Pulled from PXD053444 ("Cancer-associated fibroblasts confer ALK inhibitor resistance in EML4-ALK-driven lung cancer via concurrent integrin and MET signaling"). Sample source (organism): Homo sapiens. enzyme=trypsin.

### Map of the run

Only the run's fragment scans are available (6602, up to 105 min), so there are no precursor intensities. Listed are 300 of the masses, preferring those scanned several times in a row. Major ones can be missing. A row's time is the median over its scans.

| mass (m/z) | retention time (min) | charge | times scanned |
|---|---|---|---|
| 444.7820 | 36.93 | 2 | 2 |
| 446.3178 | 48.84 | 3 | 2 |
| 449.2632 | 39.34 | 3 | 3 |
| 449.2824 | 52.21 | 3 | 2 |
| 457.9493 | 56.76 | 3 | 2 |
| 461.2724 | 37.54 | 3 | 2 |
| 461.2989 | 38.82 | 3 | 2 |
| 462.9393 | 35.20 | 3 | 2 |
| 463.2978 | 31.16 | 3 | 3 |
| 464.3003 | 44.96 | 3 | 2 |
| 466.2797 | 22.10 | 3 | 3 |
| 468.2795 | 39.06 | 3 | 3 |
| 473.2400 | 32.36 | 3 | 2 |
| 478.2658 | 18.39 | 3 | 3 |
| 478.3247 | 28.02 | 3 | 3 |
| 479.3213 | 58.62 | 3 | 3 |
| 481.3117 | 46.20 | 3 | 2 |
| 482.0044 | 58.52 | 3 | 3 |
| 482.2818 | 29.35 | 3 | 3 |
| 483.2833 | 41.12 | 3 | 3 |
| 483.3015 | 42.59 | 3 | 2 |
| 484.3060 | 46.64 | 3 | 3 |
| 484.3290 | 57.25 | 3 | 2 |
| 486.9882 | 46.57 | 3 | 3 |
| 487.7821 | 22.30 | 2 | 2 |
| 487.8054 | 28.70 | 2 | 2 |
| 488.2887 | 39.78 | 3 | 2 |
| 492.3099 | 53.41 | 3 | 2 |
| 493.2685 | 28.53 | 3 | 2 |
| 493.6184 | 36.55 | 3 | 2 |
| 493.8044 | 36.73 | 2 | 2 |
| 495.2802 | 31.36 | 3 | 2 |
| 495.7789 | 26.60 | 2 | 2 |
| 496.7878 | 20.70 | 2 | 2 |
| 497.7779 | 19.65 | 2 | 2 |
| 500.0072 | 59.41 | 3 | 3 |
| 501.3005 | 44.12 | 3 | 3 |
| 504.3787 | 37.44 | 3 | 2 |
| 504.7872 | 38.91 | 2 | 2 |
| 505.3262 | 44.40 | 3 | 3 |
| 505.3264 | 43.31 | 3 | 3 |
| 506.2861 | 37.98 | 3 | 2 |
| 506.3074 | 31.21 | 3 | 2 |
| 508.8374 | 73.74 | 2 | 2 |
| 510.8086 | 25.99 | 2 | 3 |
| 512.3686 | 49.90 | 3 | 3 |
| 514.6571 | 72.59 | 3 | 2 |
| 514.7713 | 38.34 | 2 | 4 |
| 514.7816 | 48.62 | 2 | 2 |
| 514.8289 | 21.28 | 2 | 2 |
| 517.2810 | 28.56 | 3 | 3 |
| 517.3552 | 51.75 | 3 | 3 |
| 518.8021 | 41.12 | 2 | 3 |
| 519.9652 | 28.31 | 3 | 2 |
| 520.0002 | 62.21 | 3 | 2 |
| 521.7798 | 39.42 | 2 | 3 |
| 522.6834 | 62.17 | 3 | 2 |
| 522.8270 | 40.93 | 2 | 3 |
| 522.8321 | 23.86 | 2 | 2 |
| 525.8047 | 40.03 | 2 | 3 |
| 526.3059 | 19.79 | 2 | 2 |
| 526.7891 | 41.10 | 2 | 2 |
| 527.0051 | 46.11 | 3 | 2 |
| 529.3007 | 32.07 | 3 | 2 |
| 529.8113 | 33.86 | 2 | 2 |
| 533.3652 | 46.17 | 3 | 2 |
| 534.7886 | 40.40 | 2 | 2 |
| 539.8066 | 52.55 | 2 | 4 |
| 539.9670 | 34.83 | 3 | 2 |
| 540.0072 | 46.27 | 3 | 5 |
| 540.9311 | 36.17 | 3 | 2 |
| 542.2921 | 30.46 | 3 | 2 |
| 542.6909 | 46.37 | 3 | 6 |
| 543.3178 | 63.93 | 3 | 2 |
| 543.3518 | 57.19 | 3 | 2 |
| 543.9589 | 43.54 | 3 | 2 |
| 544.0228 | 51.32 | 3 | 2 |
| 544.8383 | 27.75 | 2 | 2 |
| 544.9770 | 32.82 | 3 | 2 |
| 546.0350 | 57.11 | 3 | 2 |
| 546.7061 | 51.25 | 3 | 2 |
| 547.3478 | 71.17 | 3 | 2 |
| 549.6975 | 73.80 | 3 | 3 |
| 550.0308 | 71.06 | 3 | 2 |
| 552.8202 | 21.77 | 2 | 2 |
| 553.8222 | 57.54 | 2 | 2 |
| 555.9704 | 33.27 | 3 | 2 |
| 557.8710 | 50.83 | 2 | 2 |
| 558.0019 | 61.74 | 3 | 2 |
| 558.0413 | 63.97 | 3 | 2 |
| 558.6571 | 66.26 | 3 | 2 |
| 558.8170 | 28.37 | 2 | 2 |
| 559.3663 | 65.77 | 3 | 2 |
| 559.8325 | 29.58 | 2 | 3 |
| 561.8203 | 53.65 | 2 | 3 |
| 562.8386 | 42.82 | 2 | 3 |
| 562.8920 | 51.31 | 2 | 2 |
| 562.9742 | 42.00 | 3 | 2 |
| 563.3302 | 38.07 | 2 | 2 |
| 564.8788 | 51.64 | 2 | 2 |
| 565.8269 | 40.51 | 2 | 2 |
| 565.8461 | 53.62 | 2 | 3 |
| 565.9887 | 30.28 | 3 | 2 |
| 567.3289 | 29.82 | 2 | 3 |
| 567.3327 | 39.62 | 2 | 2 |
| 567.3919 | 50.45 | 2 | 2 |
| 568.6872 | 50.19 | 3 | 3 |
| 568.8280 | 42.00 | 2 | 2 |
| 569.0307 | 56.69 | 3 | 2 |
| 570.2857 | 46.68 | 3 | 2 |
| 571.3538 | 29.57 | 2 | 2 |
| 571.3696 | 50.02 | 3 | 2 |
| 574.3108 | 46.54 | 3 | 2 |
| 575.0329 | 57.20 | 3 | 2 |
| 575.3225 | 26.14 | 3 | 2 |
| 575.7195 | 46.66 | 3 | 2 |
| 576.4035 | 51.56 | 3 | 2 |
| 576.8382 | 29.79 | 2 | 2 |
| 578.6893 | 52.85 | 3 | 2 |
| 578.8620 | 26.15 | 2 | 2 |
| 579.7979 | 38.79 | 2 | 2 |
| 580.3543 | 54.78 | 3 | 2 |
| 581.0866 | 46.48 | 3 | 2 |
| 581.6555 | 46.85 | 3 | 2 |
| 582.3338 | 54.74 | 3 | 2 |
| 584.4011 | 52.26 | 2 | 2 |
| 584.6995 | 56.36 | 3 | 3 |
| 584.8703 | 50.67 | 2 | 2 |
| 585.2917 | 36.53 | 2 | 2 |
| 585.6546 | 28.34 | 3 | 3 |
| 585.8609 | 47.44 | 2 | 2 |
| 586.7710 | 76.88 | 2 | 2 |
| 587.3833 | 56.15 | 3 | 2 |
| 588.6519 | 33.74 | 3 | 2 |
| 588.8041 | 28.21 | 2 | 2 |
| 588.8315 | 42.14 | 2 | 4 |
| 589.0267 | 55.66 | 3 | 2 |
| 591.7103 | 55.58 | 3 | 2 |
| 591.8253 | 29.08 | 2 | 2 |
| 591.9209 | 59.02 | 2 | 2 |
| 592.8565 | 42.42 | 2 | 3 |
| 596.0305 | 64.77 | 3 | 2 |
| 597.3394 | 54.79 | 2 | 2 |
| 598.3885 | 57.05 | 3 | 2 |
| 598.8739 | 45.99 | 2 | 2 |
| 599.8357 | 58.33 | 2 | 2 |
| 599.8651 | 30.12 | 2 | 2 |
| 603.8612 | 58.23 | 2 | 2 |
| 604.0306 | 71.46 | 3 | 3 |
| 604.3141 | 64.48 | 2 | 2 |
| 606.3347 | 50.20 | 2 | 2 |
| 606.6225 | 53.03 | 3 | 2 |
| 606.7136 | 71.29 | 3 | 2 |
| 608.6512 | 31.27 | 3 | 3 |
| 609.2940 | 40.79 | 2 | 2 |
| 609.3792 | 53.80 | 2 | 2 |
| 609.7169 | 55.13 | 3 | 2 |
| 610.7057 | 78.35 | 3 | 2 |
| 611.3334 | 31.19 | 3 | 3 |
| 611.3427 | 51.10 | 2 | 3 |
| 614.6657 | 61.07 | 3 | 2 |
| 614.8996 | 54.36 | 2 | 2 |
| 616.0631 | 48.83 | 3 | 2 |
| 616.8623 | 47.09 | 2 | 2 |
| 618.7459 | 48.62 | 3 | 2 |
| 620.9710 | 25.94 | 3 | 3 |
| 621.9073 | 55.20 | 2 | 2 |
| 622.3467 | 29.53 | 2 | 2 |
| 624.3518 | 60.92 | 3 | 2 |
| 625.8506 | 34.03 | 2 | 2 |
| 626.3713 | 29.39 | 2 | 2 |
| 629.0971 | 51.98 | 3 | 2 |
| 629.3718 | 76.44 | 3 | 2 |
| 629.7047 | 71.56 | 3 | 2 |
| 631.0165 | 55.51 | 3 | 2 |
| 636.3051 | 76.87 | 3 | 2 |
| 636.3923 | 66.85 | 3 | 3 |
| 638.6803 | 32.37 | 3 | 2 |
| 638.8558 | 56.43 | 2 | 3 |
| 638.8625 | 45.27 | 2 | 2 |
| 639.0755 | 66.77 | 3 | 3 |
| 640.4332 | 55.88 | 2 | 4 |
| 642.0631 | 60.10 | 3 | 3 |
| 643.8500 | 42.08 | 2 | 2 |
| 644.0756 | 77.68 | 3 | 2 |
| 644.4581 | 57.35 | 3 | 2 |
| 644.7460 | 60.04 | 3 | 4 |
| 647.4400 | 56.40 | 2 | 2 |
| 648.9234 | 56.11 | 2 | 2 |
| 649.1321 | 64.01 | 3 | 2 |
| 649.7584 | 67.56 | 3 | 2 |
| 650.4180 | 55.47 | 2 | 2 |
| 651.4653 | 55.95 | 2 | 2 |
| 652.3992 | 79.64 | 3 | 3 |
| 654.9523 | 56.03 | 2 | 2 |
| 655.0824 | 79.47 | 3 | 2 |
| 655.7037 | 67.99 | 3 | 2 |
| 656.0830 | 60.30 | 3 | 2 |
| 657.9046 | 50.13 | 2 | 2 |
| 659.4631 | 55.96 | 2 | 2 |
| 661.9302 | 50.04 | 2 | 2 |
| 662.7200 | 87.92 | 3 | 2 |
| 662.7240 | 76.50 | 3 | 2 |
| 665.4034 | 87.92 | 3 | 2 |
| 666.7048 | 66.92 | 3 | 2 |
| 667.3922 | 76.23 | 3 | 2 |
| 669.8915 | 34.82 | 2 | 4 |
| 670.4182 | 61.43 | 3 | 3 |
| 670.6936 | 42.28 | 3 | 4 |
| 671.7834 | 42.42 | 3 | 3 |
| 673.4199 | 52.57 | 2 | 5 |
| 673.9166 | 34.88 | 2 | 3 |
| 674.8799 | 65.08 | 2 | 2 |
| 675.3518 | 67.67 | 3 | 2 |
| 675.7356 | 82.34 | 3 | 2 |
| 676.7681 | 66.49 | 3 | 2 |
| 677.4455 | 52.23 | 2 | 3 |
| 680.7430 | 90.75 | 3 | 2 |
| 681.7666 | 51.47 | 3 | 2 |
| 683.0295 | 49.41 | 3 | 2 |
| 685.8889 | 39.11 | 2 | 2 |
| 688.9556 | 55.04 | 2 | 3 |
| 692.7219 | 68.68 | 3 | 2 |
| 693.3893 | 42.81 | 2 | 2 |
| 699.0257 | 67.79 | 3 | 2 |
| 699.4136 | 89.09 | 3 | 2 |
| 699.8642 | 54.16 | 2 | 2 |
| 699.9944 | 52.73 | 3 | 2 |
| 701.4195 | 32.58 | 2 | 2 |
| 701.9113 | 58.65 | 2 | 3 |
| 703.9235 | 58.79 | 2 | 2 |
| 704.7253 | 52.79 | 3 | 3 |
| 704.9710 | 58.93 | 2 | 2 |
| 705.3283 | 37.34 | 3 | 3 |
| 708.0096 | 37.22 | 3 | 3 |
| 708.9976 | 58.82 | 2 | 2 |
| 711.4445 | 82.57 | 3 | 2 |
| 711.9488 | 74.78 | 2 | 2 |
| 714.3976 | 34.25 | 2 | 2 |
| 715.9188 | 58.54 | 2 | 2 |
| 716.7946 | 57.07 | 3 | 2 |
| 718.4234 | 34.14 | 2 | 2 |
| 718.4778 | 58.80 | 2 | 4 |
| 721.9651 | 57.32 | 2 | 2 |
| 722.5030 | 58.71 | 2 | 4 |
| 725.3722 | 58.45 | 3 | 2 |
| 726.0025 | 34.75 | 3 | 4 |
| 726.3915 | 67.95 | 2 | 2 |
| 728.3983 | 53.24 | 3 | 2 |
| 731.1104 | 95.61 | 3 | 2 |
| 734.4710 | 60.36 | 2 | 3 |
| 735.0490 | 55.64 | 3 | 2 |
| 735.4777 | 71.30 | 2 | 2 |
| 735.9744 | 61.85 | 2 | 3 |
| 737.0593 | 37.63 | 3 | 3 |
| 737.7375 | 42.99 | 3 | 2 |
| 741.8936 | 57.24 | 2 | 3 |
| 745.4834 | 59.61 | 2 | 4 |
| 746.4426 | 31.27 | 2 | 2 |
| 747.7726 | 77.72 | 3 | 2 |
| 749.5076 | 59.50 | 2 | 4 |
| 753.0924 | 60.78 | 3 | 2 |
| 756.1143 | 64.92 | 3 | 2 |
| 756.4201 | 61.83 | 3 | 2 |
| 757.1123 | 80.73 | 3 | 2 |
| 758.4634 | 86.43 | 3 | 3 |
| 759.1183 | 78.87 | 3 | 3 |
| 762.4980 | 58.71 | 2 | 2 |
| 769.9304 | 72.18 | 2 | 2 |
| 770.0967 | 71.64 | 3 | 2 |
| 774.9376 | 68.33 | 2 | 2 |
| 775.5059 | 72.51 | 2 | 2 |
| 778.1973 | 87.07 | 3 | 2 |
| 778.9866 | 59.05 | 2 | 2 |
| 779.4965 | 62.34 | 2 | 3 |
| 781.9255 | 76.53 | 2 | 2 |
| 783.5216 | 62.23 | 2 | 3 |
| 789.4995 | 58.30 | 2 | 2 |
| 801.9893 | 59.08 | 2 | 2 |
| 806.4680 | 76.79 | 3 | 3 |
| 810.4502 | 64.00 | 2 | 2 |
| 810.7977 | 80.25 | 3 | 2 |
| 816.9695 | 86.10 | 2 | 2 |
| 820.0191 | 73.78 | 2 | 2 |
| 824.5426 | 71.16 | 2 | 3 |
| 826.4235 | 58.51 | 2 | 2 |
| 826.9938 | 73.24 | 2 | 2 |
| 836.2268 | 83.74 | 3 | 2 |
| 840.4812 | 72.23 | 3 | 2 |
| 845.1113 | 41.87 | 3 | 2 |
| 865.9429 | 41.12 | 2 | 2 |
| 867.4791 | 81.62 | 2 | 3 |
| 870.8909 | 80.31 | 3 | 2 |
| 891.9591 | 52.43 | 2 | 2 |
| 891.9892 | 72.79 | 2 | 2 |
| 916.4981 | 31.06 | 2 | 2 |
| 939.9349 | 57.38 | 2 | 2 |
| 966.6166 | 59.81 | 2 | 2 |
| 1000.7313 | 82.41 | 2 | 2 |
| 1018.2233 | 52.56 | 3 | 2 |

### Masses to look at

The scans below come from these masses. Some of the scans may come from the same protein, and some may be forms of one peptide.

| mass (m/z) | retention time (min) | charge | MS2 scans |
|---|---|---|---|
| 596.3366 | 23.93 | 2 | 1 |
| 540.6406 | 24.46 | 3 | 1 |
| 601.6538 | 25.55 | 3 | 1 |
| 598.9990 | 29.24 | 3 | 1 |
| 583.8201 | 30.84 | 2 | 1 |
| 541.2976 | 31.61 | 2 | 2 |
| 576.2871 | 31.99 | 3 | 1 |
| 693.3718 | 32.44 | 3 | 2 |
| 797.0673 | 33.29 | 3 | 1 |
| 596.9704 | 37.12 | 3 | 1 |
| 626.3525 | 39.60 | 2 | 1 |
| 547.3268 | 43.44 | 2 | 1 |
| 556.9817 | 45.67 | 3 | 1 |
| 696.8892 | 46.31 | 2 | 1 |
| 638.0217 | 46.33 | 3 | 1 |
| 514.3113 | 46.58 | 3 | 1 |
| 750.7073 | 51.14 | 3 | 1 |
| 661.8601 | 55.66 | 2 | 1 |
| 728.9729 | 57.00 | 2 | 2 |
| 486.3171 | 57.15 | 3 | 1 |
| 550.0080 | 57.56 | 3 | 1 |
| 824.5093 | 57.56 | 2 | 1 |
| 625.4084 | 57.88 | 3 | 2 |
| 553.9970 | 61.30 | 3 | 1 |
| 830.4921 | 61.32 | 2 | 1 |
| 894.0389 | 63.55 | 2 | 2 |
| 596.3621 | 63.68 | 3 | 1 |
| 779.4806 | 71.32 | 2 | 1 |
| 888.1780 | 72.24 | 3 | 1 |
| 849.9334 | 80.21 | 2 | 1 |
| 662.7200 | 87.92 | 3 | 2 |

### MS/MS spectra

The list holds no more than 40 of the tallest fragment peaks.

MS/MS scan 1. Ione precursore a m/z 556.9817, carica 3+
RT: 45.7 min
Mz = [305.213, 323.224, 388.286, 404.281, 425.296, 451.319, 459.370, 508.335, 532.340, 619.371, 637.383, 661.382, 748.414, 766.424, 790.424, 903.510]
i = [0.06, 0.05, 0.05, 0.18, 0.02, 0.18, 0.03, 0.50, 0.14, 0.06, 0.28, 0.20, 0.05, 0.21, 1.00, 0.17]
Candidate sequences:
1. [TMTpro]-VQEEIEEGK[TMTpro]	firm
Source protein: LHFPL tetraspan subfamily member 2 protein (LHFPL2, Q6ZUX7)
Fragment annotation: 305.21 tag ion, 404.28 b1, 451.32 y1, 508.34 y2, 532.34 b2, 619.37 y3-H2O, 637.38 y3, 661.38 b3, 748.41 y4-H2O, 766.42 y4, 790.42 b4, 903.51 b5

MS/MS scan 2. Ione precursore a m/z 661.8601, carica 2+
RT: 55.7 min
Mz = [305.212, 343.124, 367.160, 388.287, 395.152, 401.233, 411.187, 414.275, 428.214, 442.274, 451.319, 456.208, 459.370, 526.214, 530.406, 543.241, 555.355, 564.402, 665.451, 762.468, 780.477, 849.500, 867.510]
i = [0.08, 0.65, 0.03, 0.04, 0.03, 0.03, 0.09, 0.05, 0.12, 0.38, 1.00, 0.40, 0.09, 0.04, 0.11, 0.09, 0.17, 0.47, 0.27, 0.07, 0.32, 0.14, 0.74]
Candidate sequences:
1. [Acetyl]-ADNLSDTLK[TMTpro]	firm
Source protein: a variant or close relative of Rap1 GTPase-GDP dissociation stimulator 1 (RAP1GDS1, P52306)
Fragment annotation: 305.21 tag ion, 343.12 b3, 428.21 a4, 451.32 y1, 456.21 b4, 526.21 b5-NH3, 543.24 b5, 564.40 y2, 665.45 y3, 762.47 y4-H2O, 780.48 y4, 849.50 y5-H2O, 867.51 y5

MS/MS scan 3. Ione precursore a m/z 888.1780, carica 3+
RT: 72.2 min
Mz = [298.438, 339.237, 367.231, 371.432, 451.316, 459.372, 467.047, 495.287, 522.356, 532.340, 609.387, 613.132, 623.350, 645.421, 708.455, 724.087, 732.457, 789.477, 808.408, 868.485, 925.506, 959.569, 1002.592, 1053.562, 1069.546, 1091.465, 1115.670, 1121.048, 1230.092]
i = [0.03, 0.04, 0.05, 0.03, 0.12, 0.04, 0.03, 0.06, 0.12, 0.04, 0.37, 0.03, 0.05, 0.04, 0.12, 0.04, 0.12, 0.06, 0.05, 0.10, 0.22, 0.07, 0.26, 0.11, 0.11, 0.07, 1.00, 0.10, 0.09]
Candidate sequences:
1. [TMTpro]-LNLSGVNLPGVLQQGC[Carbamidomethyl]VSAK[TMTpro]	firm
Source protein: Ras-associated and pleckstrin homology domains-containing protein 1 (RAPH1, Q70E73)
Fragment annotation: 367.23 internal LPGV, 451.32 y1, 495.29 internal PGVLQ, 522.36 y2, 532.34 b2, 609.39 y3, 623.35 internal PGVLQQ, 645.42 b3, 708.46 y4, 732.46 b4, 789.48 b5, 868.49 y5, 925.51 y6, 1002.59 b7, 1053.56 y7, 1115.67 b8

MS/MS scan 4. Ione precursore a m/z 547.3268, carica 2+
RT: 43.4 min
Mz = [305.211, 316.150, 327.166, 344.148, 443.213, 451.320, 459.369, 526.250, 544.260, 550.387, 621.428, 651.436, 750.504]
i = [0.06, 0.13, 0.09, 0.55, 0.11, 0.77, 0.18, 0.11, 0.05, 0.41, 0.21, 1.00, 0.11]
Candidate sequences:
1. DDLVTVK[TMTpro]	firm
Source protein: Dihydrolipoyllysine-residue succinyltransferase component of 2-oxoglutarate dehydrogenase complex, mitochondrial (DLST, P36957)
Fragment annotation: 316.15 a3, 344.15 b3, 443.21 b4, 451.32 y1, 526.25 b5-H2O, 544.26 b5, 550.39 y2, 651.44 y3, 750.50 y4

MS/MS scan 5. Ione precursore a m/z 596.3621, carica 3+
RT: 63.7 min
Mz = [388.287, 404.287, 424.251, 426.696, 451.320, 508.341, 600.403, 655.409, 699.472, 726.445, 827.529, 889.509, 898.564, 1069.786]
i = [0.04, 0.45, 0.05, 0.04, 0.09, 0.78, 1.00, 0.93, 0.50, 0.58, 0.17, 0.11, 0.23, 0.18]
Candidate sequences:
1. [TMTpro]-VPVVQAYAFGK[TMTpro]	firm
Source protein: 5'-nucleotidase (NT5E, P21589)
Fragment annotation: 404.29 b1, 424.25 internal PVVQ, 451.32 y1, 508.34 y2, 600.40 b3, 655.41 y3, 699.47 b4, 726.45 y4, 827.53 b5, 889.51 y5, 898.56 b6

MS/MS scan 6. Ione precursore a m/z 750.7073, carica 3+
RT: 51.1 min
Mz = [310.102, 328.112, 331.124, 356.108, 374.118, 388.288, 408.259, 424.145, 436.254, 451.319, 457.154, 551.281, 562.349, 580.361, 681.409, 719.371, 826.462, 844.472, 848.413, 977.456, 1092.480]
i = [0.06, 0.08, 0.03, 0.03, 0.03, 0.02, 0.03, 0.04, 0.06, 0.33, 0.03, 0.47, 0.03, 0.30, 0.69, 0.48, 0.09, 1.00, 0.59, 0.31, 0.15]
Candidate sequences:
1. [TMTpro]-MDPAEEDTNVYTEK[TMTpro]	firm
Source protein: Syndecan-2 (SDC2, P34741)
Fragment annotation: 331.12 internal DTN, 356.11 internal EED-H2O, 374.12 internal EED, 408.26 a1, 436.25 b1, 451.32 y1, 551.28 b2, 562.35 y2-H2O, 580.36 y2, 681.41 y3, 719.37 b4, 826.46 y4-H2O, 844.47 y4, 848.41 b5, 977.46 b6, 1092.48 b7

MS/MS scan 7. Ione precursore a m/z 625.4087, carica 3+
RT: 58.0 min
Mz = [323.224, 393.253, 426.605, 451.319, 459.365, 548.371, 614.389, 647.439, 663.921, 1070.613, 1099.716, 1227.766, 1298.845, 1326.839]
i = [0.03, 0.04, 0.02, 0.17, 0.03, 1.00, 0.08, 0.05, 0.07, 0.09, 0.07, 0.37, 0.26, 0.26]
Candidate sequences:
1. [TMTpro]-LRLVEIAQVPK[TMTpro]	good
Source protein: UTP--glucose-1-phosphate uridylyltransferase (UGP2, Q16851)
Fragment annotation: 451.32 y1, 548.37 y2, 614.39 b8^2, 647.44 y3, 663.92 b9^2, 1099.72 b7, 1227.77 b8, 1298.85 a9, 1326.84 b9

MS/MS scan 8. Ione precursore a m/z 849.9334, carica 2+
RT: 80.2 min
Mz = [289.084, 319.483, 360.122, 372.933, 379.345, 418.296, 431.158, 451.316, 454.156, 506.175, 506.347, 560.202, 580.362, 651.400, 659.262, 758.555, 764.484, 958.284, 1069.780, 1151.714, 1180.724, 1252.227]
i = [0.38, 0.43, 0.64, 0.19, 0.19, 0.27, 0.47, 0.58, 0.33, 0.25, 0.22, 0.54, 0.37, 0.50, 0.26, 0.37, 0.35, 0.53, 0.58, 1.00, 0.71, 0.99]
Candidate sequences:
1. [Acetyl]-MDAAEVEFLAEK[TMTpro]	firm
Source protein: DNA replication complex GINS protein PSF2 (GINS2, Q9Y248)
Fragment annotation: 289.08 b2, 360.12 b3, 431.16 b4, 451.32 y1, 560.20 b5, 580.36 y2, 651.40 y3, 764.48 y4

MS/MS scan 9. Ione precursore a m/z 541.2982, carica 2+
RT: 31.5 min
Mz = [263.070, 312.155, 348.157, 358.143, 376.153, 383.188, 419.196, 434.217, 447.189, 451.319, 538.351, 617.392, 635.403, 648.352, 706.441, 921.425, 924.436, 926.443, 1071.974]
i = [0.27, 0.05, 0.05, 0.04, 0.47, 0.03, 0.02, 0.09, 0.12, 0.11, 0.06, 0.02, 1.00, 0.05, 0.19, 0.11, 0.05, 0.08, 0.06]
Candidate sequences:
1. M[Oxidation]DLAPSK[TMTpro]	firm
Source protein: Microtubule-associated protein 4 (MAP4, P27816)
Fragment annotation: 263.07 b2, 312.16 b3-CH4SO, 348.16 a3, 358.14 b3-H2O, 376.15 b3, 419.20 a4, 447.19 b4, 451.32 y1, 538.35 y2, 617.39 y3-H2O, 635.40 y3, 706.44 y4

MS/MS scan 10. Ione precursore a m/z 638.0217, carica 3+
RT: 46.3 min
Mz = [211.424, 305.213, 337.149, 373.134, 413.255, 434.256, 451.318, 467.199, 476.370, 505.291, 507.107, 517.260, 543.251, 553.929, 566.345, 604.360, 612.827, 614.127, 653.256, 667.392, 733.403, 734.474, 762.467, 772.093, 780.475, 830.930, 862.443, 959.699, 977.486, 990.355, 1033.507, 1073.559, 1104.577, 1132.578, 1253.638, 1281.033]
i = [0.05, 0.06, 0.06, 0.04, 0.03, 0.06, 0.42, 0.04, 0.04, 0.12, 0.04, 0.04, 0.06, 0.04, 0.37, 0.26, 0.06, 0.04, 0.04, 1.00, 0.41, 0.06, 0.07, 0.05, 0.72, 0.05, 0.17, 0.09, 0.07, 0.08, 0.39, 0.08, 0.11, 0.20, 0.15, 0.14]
Candidate sequences:
1. [TMTpro]-EAVEENGVITDK[TMTpro]	firm
Source protein: Lymphokine-activated killer T-cell-originated protein kinase (PBK, Q96KB5)
Fragment annotation: 305.21 tag ion, 373.13 internal EEN, 434.26 b1, 451.32 y1, 505.29 b2, 566.35 y2, 604.36 b3, 667.39 y3, 733.40 b4, 762.47 y4-H2O, 780.48 y4, 862.44 b5, 1033.51 b7, 1104.58 a8, 1132.58 b8

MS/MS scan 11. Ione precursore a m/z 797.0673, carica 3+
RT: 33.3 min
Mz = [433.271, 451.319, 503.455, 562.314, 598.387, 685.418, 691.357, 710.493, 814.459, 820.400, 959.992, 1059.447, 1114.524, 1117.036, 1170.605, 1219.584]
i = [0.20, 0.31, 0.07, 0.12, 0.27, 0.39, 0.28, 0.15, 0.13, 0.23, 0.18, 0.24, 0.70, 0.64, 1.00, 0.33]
Candidate sequences:
1. [TMTpro]-QEEERQDGGQNESFK[TMTpro]	firm
Source protein: Probable ATP-dependent RNA helicase DDX46 (DDX46, Q7L014)
Fragment annotation: 433.27 b1, 451.32 y1, 562.31 b2, 598.39 y2, 685.42 y3, 691.36 b3, 814.46 y4, 820.40 b4, 1170.61 y8, 1219.58 b7

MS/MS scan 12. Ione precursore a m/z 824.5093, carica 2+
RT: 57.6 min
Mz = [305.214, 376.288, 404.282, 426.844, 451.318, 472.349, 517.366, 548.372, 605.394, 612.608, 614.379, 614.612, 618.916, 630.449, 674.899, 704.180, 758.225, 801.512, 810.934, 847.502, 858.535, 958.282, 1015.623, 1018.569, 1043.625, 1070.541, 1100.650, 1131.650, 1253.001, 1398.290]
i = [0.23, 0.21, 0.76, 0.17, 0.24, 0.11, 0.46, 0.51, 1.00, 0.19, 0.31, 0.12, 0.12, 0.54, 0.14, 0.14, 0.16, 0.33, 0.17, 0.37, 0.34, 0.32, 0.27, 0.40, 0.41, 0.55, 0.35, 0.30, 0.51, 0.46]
Candidate sequences:
1. [TMTpro]-VLLC[Carbamidomethyl]GPVGPK[TMTpro]	firm
Source protein: ADP-dependent glucokinase (ADPGK, Q9BRR6)
Fragment annotation: 305.21 tag ion, 376.29 a1, 404.28 b1, 451.32 y1, 517.37 b2, 548.37 y2, 605.39 y3, 630.45 b3, 801.51 y5, 847.50 b5, 858.54 y6, 1015.62 a7, 1018.57 y7, 1043.63 b7, 1100.65 b8, 1131.65 y8

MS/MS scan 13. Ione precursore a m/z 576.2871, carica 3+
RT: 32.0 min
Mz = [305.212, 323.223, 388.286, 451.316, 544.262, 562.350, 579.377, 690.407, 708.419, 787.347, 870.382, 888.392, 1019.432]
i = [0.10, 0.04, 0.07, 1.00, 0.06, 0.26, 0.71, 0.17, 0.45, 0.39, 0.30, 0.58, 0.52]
Candidate sequences:
1. SRWNQDTMEQK[TMTpro]	firm
Source protein: Splicing factor 1 (SF1, Q15637)
Fragment annotation: 305.21 tag ion, 451.32 y1, 544.26 b4, 562.35 y2-NH3, 579.38 y2, 690.41 y3-H2O, 708.42 y3, 787.35 b6, 870.38 b7-H2O, 888.39 b7, 1019.43 b8

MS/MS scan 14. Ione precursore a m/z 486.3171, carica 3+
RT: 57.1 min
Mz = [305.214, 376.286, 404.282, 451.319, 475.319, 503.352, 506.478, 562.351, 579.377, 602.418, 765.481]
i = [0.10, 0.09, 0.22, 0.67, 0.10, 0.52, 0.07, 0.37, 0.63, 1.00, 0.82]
Candidate sequences:
1. [TMTpro]-VVVYLQK[TMTpro]	firm
Source protein: Dipeptidyl peptidase 1 (CTSC, P53634)
Fragment annotation: 305.21 tag ion, 376.29 a1, 404.28 b1, 451.32 y1, 503.35 b2, 562.35 y2-NH3, 579.38 y2, 602.42 b3, 765.48 b4

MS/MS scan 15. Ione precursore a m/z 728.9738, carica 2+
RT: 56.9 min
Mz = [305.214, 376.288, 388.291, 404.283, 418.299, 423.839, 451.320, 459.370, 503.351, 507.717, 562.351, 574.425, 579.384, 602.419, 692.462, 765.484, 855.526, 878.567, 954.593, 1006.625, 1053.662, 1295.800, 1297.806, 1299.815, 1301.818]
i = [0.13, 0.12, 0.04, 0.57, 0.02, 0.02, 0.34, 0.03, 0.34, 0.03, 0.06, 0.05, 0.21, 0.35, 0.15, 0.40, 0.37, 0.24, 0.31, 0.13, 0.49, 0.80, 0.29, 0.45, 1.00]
Same neutral mass as scan 14, in a different charge state and at about the same time. The peaks in common include scan 14's b1, b2, b3, b4, y1 and y2.
Candidate sequences:
1. [TMTpro]-VVVYLQK[TMTpro]	firm
Source protein: Dipeptidyl peptidase 1 (CTSC, P53634)
Fragment annotation: 305.21 tag ion, 376.29 a1, 404.28 b1, 451.32 y1, 503.35 b2, 562.35 y2-NH3, 574.43 a3, 579.38 y2, 602.42 b3, 692.46 y3, 765.48 b4, 855.53 y4, 878.57 b5, 954.59 y5, 1006.63 b6, 1053.66 y6

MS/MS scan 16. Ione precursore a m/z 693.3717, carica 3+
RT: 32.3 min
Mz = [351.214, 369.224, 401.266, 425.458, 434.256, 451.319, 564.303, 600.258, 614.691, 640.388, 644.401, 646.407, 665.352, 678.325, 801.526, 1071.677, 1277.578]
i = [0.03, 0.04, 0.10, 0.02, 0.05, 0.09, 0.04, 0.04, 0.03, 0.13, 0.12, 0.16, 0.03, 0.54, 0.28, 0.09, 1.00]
Candidate sequences:
1. [TMTpro]-EEDPATGTGDPPRK[TMTpro]	good
Source protein: Ubiquitin carboxyl-terminal hydrolase 5 (USP5, P45974)
Fragment annotation: 351.21 internal PPR, 401.27 y4^2, 434.26 b1, 451.32 y1, 678.33 b3, 801.53 y4, 1277.58 b10

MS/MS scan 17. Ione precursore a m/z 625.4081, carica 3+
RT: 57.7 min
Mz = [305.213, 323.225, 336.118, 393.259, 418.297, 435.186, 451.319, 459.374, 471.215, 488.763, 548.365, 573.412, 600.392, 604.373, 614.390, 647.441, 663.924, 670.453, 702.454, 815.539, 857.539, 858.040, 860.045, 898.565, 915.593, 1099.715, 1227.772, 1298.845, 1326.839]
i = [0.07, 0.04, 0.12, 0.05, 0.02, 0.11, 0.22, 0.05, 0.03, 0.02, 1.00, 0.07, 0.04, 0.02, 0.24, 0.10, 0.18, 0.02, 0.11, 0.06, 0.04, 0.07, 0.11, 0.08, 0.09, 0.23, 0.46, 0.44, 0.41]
The same precursor as scan 7 and at about the same time. The peaks in common include that scan's b7, b8, b8^2, b9, b9^2, y1 and y3.
Candidate sequences:
1. [TMTpro]-LRLVEIAQVPK[TMTpro]	firm
Source protein: UTP--glucose-1-phosphate uridylyltransferase (UGP2, Q16851)
Fragment annotation: 305.21 tag ion, 418.30 b1, 451.32 y1, 614.39 b8^2, 647.44 y3, 663.92 b9^2, 670.45 b3-NH3, 898.57 b5-NH3, 915.59 b5, 1099.72 b7, 1227.77 b8, 1298.85 a9, 1326.84 b9

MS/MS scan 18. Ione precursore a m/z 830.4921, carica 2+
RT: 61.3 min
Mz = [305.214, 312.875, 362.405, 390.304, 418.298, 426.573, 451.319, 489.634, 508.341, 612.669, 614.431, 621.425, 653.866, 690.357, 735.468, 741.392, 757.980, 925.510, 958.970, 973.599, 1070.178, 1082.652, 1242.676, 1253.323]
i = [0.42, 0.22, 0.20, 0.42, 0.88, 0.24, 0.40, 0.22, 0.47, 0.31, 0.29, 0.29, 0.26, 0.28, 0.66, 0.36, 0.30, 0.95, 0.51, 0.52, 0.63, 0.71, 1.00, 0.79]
Candidate sequences:
1. [TMTpro]-IC[Carbamidomethyl]YAINLGK[TMTpro]	firm
Source protein: DCC-interacting protein 13-beta (APPL2, Q8NEU8)
Fragment annotation: 305.21 tag ion, 390.30 a1, 418.30 b1, 451.32 y1, 508.34 y2, 621.43 y3, 735.47 y4, 741.39 b3, 925.51 b5, 1082.65 y7, 1242.68 y8

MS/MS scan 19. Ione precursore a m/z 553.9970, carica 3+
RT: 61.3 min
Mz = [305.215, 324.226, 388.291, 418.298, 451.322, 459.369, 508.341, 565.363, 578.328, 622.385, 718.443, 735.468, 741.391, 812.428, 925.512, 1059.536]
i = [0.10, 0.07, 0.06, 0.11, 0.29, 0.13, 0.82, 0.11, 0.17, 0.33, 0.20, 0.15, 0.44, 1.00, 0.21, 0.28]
The same neutral mass as scan 18, at another charge and at about the same time. Shared peaks include that scan's b1, b3, b5, y1, y2 and y4.
Candidate sequences:
1. [TMTpro]-IC[Carbamidomethyl]YAINLGK[TMTpro]	firm
Source protein: DCC-interacting protein 13-beta (APPL2, Q8NEU8)
Fragment annotation: 305.22 tag ion, 418.30 b1, 451.32 y1, 508.34 y2, 578.33 b2, 718.44 y4-NH3, 735.47 y4, 741.39 b3, 812.43 b4, 925.51 b5

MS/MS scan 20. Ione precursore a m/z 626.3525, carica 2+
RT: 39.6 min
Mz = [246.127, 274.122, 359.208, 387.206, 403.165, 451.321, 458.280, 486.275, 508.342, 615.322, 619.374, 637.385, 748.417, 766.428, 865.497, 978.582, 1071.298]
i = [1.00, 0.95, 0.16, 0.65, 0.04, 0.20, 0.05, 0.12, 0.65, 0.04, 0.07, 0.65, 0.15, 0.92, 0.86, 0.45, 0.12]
Candidate sequences:
1. C[Carbamidomethyl]IIVEEGK[TMTpro]	firm
Source protein: Destrin (DSTN, P60981)
Fragment annotation: 246.13 a2, 274.12 b2, 359.21 a3, 387.21 b3, 451.32 y1, 458.28 a4, 486.28 b4, 508.34 y2, 615.32 b5, 619.37 y3-H2O, 637.39 y3, 748.42 y4-H2O, 766.43 y4, 865.50 y5, 978.58 y6

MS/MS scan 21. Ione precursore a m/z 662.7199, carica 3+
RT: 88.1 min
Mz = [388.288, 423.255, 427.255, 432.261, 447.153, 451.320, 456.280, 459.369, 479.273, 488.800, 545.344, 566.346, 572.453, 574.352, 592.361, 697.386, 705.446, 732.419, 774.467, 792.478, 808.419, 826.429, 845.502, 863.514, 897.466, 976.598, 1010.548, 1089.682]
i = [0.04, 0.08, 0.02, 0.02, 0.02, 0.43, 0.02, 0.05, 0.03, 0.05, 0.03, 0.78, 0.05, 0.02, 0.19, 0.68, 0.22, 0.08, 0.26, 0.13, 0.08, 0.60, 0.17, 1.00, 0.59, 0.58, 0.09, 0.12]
Candidate sequences:
1. [TMTpro]-SSLLSALLAEMDK[TMTpro]	firm
Source protein: Multidrug resistance-associated protein 1 (ABCC1, P33527)
Fragment annotation: 427.26 internal LLAE, 447.15 internal AEMD, 451.32 y1, 479.27 b2, 566.35 y2, 574.35 b3-H2O, 592.36 b3, 697.39 y3, 705.45 b4, 774.47 b5-H2O, 792.48 b5, 808.42 y4-H2O, 826.43 y4, 845.50 b6-H2O, 863.51 b6, 897.47 y5, 976.60 b7, 1010.55 y6, 1089.68 b8

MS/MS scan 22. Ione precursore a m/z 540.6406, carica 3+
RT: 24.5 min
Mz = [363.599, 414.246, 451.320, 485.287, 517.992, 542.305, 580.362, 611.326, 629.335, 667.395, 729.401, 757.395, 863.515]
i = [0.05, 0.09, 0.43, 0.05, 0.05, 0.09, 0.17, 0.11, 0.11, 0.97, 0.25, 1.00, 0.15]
Candidate sequences:
1. RTGVAGSQPVSEK[TMTpro]	firm
Source protein: Vesicle transport protein USE1 (USE1, Q9NZ43)
Fragment annotation: 414.25 b4, 451.32 y1, 485.29 b5, 542.31 b6, 580.36 y2, 611.33 b7-H2O, 629.34 b7, 667.40 y3, 729.40 a8, 757.40 b8, 863.52 y5

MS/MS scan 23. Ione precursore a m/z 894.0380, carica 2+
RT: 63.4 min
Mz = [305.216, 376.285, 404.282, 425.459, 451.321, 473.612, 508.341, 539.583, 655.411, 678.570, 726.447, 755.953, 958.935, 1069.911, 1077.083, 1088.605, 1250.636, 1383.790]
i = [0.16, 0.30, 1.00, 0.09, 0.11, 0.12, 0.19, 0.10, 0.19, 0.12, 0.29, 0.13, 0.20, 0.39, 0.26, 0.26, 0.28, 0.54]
The same neutral mass as scan 5, at another charge and at about the same time. Recurring here: that scan's b1, y1, y2, y3 and y4.
Candidate sequences:
1. [TMTpro]-VPVVQAYAFGK[TMTpro]	firm
Source protein: 5'-nucleotidase (NT5E, P21589)
Fragment annotation: 305.22 tag ion, 376.29 a1, 404.28 b1, 451.32 y1, 508.34 y2, 655.41 y3, 726.45 y4, 1088.61 y7, 1383.79 y10

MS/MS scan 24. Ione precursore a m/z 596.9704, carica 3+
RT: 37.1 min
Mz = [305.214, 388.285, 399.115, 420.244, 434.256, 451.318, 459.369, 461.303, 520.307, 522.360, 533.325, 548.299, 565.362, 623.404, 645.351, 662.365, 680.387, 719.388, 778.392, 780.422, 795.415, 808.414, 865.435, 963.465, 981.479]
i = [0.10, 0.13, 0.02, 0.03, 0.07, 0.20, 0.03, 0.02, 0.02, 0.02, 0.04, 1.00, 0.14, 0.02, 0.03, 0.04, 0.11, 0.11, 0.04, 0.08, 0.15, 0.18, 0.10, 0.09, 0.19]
Candidate sequences:
1. [TMTpro]-ENPYGEDDNK[TMTpro]	firm
Source protein: Integrator complex subunit 14 (INTS14, Q96SY0)
Fragment annotation: 305.21 tag ion, 434.26 b1, 451.32 y1, 520.31 a2, 548.30 b2, 565.36 y2, 645.35 b3, 680.39 y3, 778.39 y4-NH3, 780.42 a4, 795.42 y4, 808.41 b4, 865.44 b5, 963.47 y6-H2O, 981.48 y6

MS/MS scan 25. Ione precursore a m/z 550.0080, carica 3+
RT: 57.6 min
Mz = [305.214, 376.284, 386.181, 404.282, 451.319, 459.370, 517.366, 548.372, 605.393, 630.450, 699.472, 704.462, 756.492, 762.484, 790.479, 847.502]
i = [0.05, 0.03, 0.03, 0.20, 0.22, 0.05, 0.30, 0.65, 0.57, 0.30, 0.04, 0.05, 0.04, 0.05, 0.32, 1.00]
Same neutral mass as scan 12, in a different charge state and at about the same time. The peaks in common include scan 12's b1, b2, b3, b5, y1, y2 and y3.
Candidate sequences:
1. [TMTpro]-VLLC[Carbamidomethyl]GPVGPK[TMTpro]	firm
Source protein: ADP-dependent glucokinase (ADPGK, Q9BRR6)
Fragment annotation: 305.21 tag ion, 376.28 a1, 404.28 b1, 451.32 y1, 517.37 b2, 548.37 y2, 605.39 y3, 630.45 b3, 704.46 y4, 762.48 a4, 790.48 b4, 847.50 b5

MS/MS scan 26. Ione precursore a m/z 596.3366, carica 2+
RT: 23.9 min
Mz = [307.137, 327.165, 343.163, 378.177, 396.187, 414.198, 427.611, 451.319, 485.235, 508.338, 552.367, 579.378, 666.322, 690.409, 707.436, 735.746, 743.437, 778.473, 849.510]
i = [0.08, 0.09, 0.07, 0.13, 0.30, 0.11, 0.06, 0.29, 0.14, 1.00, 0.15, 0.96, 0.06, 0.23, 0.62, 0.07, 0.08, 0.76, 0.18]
Candidate sequences:
1. TGPSAAQAGK[TMTpro]	firm
Source protein: Treacle protein (TCOF1, Q13428)
Fragment annotation: 327.17 internal PSAA, 343.16 b4, 396.19 b5-H2O, 414.20 b5, 451.32 y1, 485.24 b6, 508.34 y2, 579.38 y3, 666.32 b8-H2O, 690.41 y4-NH3, 707.44 y4, 778.47 y5, 849.51 y6

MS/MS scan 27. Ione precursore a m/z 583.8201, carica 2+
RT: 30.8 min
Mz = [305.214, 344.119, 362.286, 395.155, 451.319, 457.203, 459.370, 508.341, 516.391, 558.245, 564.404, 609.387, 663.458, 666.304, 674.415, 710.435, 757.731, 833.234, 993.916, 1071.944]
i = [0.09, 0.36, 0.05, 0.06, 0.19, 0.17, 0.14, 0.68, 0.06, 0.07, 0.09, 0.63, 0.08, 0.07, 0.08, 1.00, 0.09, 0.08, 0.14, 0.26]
Candidate sequences:
1. DNNLTTGK[TMTpro]	tentative
2. DNNITTGK[TMTpro]	tentative
The sequence fits with Ile and with Leu.
Source protein: CTP synthase 1 (CTPS1, P17812) (or a close relative)
Fragment annotation, taking the likeliest candidate: 305.21 tag ion, 344.12 b3, 451.32 y1, 457.20 b4, 508.34 y2, 558.25 b5, 609.39 y3, 710.44 y4

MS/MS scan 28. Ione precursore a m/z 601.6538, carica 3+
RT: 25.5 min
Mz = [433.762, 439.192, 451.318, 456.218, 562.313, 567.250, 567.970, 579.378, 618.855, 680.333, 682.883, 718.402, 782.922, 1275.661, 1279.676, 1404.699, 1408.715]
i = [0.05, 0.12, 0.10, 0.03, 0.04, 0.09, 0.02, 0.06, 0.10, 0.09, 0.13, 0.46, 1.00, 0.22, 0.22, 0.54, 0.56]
Candidate sequences:
1. THEAQIQEMRQK[TMTpro]	firm
Source protein: Myosin-9 (MYH9, P35579)
Fragment annotation: 433.76 y4^2, 439.19 b4, 451.32 y1, 562.31 y6^2, 567.25 b5, 567.97 y11^3, 579.38 y2, 618.86 y7^2, 680.33 b6, 682.88 y8^2, 718.40 y9^2, 782.92 y10^2

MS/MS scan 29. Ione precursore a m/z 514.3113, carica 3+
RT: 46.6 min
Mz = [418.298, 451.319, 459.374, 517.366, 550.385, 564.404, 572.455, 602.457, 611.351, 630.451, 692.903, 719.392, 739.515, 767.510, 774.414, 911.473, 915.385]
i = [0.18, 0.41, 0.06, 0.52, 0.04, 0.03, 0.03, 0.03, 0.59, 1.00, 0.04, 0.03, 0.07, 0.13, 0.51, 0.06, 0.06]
Candidate sequences:
1. [TMTpro]-LVLHYC[Carbamidomethyl]K[TMTpro]	firm
Source protein: Ubiquitin-like protein ATG12 (ATG12, O94817)
Fragment annotation: 418.30 b1, 451.32 y1, 517.37 b2, 602.46 a3, 611.35 y2, 630.45 b3, 739.52 a4, 767.51 b4, 774.41 y3, 911.47 y4

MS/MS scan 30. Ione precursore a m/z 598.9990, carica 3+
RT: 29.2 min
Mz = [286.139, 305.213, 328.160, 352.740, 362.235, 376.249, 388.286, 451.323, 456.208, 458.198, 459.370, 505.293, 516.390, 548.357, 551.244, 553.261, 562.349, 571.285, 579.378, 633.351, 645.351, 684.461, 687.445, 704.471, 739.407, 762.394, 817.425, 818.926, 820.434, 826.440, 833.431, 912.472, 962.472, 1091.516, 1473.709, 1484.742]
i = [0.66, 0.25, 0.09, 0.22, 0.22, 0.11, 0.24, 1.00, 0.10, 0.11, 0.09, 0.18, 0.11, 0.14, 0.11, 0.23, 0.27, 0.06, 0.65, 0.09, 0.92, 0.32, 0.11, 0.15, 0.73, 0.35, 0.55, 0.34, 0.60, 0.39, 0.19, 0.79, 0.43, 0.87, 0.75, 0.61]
Candidate sequences:
1. [TMTpro]-AEQEAEEPRK[TMTpro]	firm
Source protein: SH2 domain-containing protein 4A (SH2D4A, Q9H788)
Fragment annotation: 305.21 tag ion, 352.74 y3^2, 376.25 b1, 451.32 y1, 505.29 b2, 633.35 b3, 687.45 y3-NH3, 704.47 y3, 762.39 b4, 833.43 b5, 962.47 b6, 1091.52 b7

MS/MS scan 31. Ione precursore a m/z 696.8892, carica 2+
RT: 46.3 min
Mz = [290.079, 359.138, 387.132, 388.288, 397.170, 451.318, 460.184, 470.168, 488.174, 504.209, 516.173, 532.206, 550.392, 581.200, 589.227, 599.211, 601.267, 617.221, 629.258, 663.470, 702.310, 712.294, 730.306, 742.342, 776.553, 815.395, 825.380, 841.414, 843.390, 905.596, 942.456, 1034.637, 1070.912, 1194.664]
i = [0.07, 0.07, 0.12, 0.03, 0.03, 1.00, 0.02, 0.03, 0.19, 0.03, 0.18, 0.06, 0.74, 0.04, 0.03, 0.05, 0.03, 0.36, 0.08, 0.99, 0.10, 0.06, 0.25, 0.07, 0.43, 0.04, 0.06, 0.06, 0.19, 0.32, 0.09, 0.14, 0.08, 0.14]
Candidate sequences:
1. TPC[Carbamidomethyl]EEILVK[TMTpro]	firm
Source protein: Filamin-A (FLNA, P21333)
Fragment annotation: 290.08 internal C[Carbamidomethyl]E, 359.14 b3, 387.13 internal PC[Carbamidomethyl]E, 451.32 y1, 460.18 a4, 470.17 b4-H2O, 488.17 b4, 516.17 internal PC[Carbamidomethyl]EE, 532.21 internal C[Carbamidomethyl]EEI, 589.23 a5, 599.21 b5-H2O, 617.22 b5, 629.26 internal PC[Carbamidomethyl]EEI, 663.47 y3, 702.31 a6, 712.29 b6-H2O, 730.31 b6, 742.34 internal PC[Carbamidomethyl]EEIL, 776.55 y4, 815.40 a7, 825.38 b7-H2O, 843.39 b7, 905.60 y5, 942.46 b8, 1034.64 y6, 1194.66 y7

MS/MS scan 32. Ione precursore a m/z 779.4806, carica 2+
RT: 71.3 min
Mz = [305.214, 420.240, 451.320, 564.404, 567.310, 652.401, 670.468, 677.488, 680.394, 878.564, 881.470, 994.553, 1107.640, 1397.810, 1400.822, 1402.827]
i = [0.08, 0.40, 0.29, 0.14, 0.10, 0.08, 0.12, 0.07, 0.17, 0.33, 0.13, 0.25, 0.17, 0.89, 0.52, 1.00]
Candidate sequences:
1. [TMTpro]-DFISNLLK[TMTpro]	firm
Source protein: Myosin light chain kinase, smooth muscle (MYLK, Q15746)
Fragment annotation: 305.21 tag ion, 420.24 b1, 451.32 y1, 564.40 y2, 567.31 b2, 652.40 a3, 677.49 y3, 680.39 b3, 878.56 y5, 881.47 b5, 994.55 b6, 1107.64 b7

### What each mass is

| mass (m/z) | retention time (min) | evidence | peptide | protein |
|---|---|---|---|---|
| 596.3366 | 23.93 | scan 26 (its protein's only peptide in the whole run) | TGPSAAQAGK[TMTpro] | TCOF1 (rests on one peptide) |
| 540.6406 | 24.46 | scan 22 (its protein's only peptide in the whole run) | RTGVAGSQPVSEK[TMTpro] | USE1 (rests on one peptide) |
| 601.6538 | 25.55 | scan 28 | THEAQIQEMRQK[TMTpro] | MYH9 |
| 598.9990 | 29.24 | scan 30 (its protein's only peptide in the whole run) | [TMTpro]-AEQEAEEPRK[TMTpro] | SH2D4A (rests on one peptide) |
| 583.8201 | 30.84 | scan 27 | DNNLTTGK[TMTpro] (I or L uncertain) | CTPS1 (or a close relative) |
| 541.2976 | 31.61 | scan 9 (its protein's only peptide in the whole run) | M[Oxidation]DLAPSK[TMTpro] | MAP4 (rests on one peptide) |
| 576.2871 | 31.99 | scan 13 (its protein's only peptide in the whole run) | SRWNQDTMEQK[TMTpro] | SF1 (rests on one peptide) |
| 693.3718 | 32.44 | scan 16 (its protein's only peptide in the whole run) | [TMTpro]-EEDPATGTGDPPRK[TMTpro] | USP5 (rests on one peptide) |
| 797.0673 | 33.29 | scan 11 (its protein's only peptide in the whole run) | [TMTpro]-QEEERQDGGQNESFK[TMTpro] | DDX46 (rests on one peptide) |
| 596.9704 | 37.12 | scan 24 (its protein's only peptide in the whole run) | [TMTpro]-ENPYGEDDNK[TMTpro] | INTS14 (rests on one peptide) |
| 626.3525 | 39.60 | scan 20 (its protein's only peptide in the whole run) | C[Carbamidomethyl]IIVEEGK[TMTpro] | DSTN (rests on one peptide) |
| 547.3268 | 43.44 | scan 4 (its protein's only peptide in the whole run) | DDLVTVK[TMTpro] | DLST (rests on one peptide) |
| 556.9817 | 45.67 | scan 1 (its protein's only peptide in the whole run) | [TMTpro]-VQEEIEEGK[TMTpro] | LHFPL2 (rests on one peptide) |
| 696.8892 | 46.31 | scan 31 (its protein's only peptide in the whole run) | TPC[Carbamidomethyl]EEILVK[TMTpro] | FLNA (rests on one peptide) |
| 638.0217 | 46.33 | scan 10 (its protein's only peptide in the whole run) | [TMTpro]-EAVEENGVITDK[TMTpro] | PBK (rests on one peptide) |
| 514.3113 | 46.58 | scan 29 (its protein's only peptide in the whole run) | [TMTpro]-LVLHYC[Carbamidomethyl]K[TMTpro] | ATG12 (rests on one peptide) |
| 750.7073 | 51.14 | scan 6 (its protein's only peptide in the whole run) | [TMTpro]-MDPAEEDTNVYTEK[TMTpro] | SDC2 (rests on one peptide) |
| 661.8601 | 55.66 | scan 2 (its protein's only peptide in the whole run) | [Acetyl]-ADNLSDTLK[TMTpro] | a variant or close relative of RAP1GDS1 (rests on one peptide) |
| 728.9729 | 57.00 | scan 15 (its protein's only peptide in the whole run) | [TMTpro]-VVVYLQK[TMTpro] | CTSC (rests on one peptide) |
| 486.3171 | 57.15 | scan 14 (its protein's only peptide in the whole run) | [TMTpro]-VVVYLQK[TMTpro] | CTSC (rests on one peptide) |
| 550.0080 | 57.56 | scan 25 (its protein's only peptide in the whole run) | [TMTpro]-VLLC[Carbamidomethyl]GPVGPK[TMTpro] | ADPGK (rests on one peptide) |
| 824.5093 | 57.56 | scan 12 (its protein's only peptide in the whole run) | [TMTpro]-VLLC[Carbamidomethyl]GPVGPK[TMTpro] | ADPGK (rests on one peptide) |
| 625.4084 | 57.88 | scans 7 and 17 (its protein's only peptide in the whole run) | [TMTpro]-LRLVEIAQVPK[TMTpro] | UGP2 (rests on one peptide) |
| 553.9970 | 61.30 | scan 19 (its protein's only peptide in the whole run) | [TMTpro]-IC[Carbamidomethyl]YAINLGK[TMTpro] | APPL2 (rests on one peptide) |
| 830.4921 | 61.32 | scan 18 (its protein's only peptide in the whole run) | [TMTpro]-IC[Carbamidomethyl]YAINLGK[TMTpro] | APPL2 (rests on one peptide) |
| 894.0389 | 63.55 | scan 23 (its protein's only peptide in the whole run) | [TMTpro]-VPVVQAYAFGK[TMTpro] | NT5E (rests on one peptide) |
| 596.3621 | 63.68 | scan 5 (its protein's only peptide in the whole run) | [TMTpro]-VPVVQAYAFGK[TMTpro] | NT5E (rests on one peptide) |
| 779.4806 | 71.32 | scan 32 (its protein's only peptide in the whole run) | [TMTpro]-DFISNLLK[TMTpro] | MYLK (rests on one peptide) |
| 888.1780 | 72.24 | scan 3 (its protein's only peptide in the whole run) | [TMTpro]-LNLSGVNLPGVLQQGC[Carbamidomethyl]VSAK[TMTpro] | RAPH1 (rests on one peptide) |
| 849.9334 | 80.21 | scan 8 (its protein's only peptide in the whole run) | [Acetyl]-MDAAEVEFLAEK[TMTpro] | GINS2 (rests on one peptide) |
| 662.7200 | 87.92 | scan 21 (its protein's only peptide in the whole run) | [TMTpro]-SSLLSALLAEMDK[TMTpro] | ABCC1 (rests on one peptide) |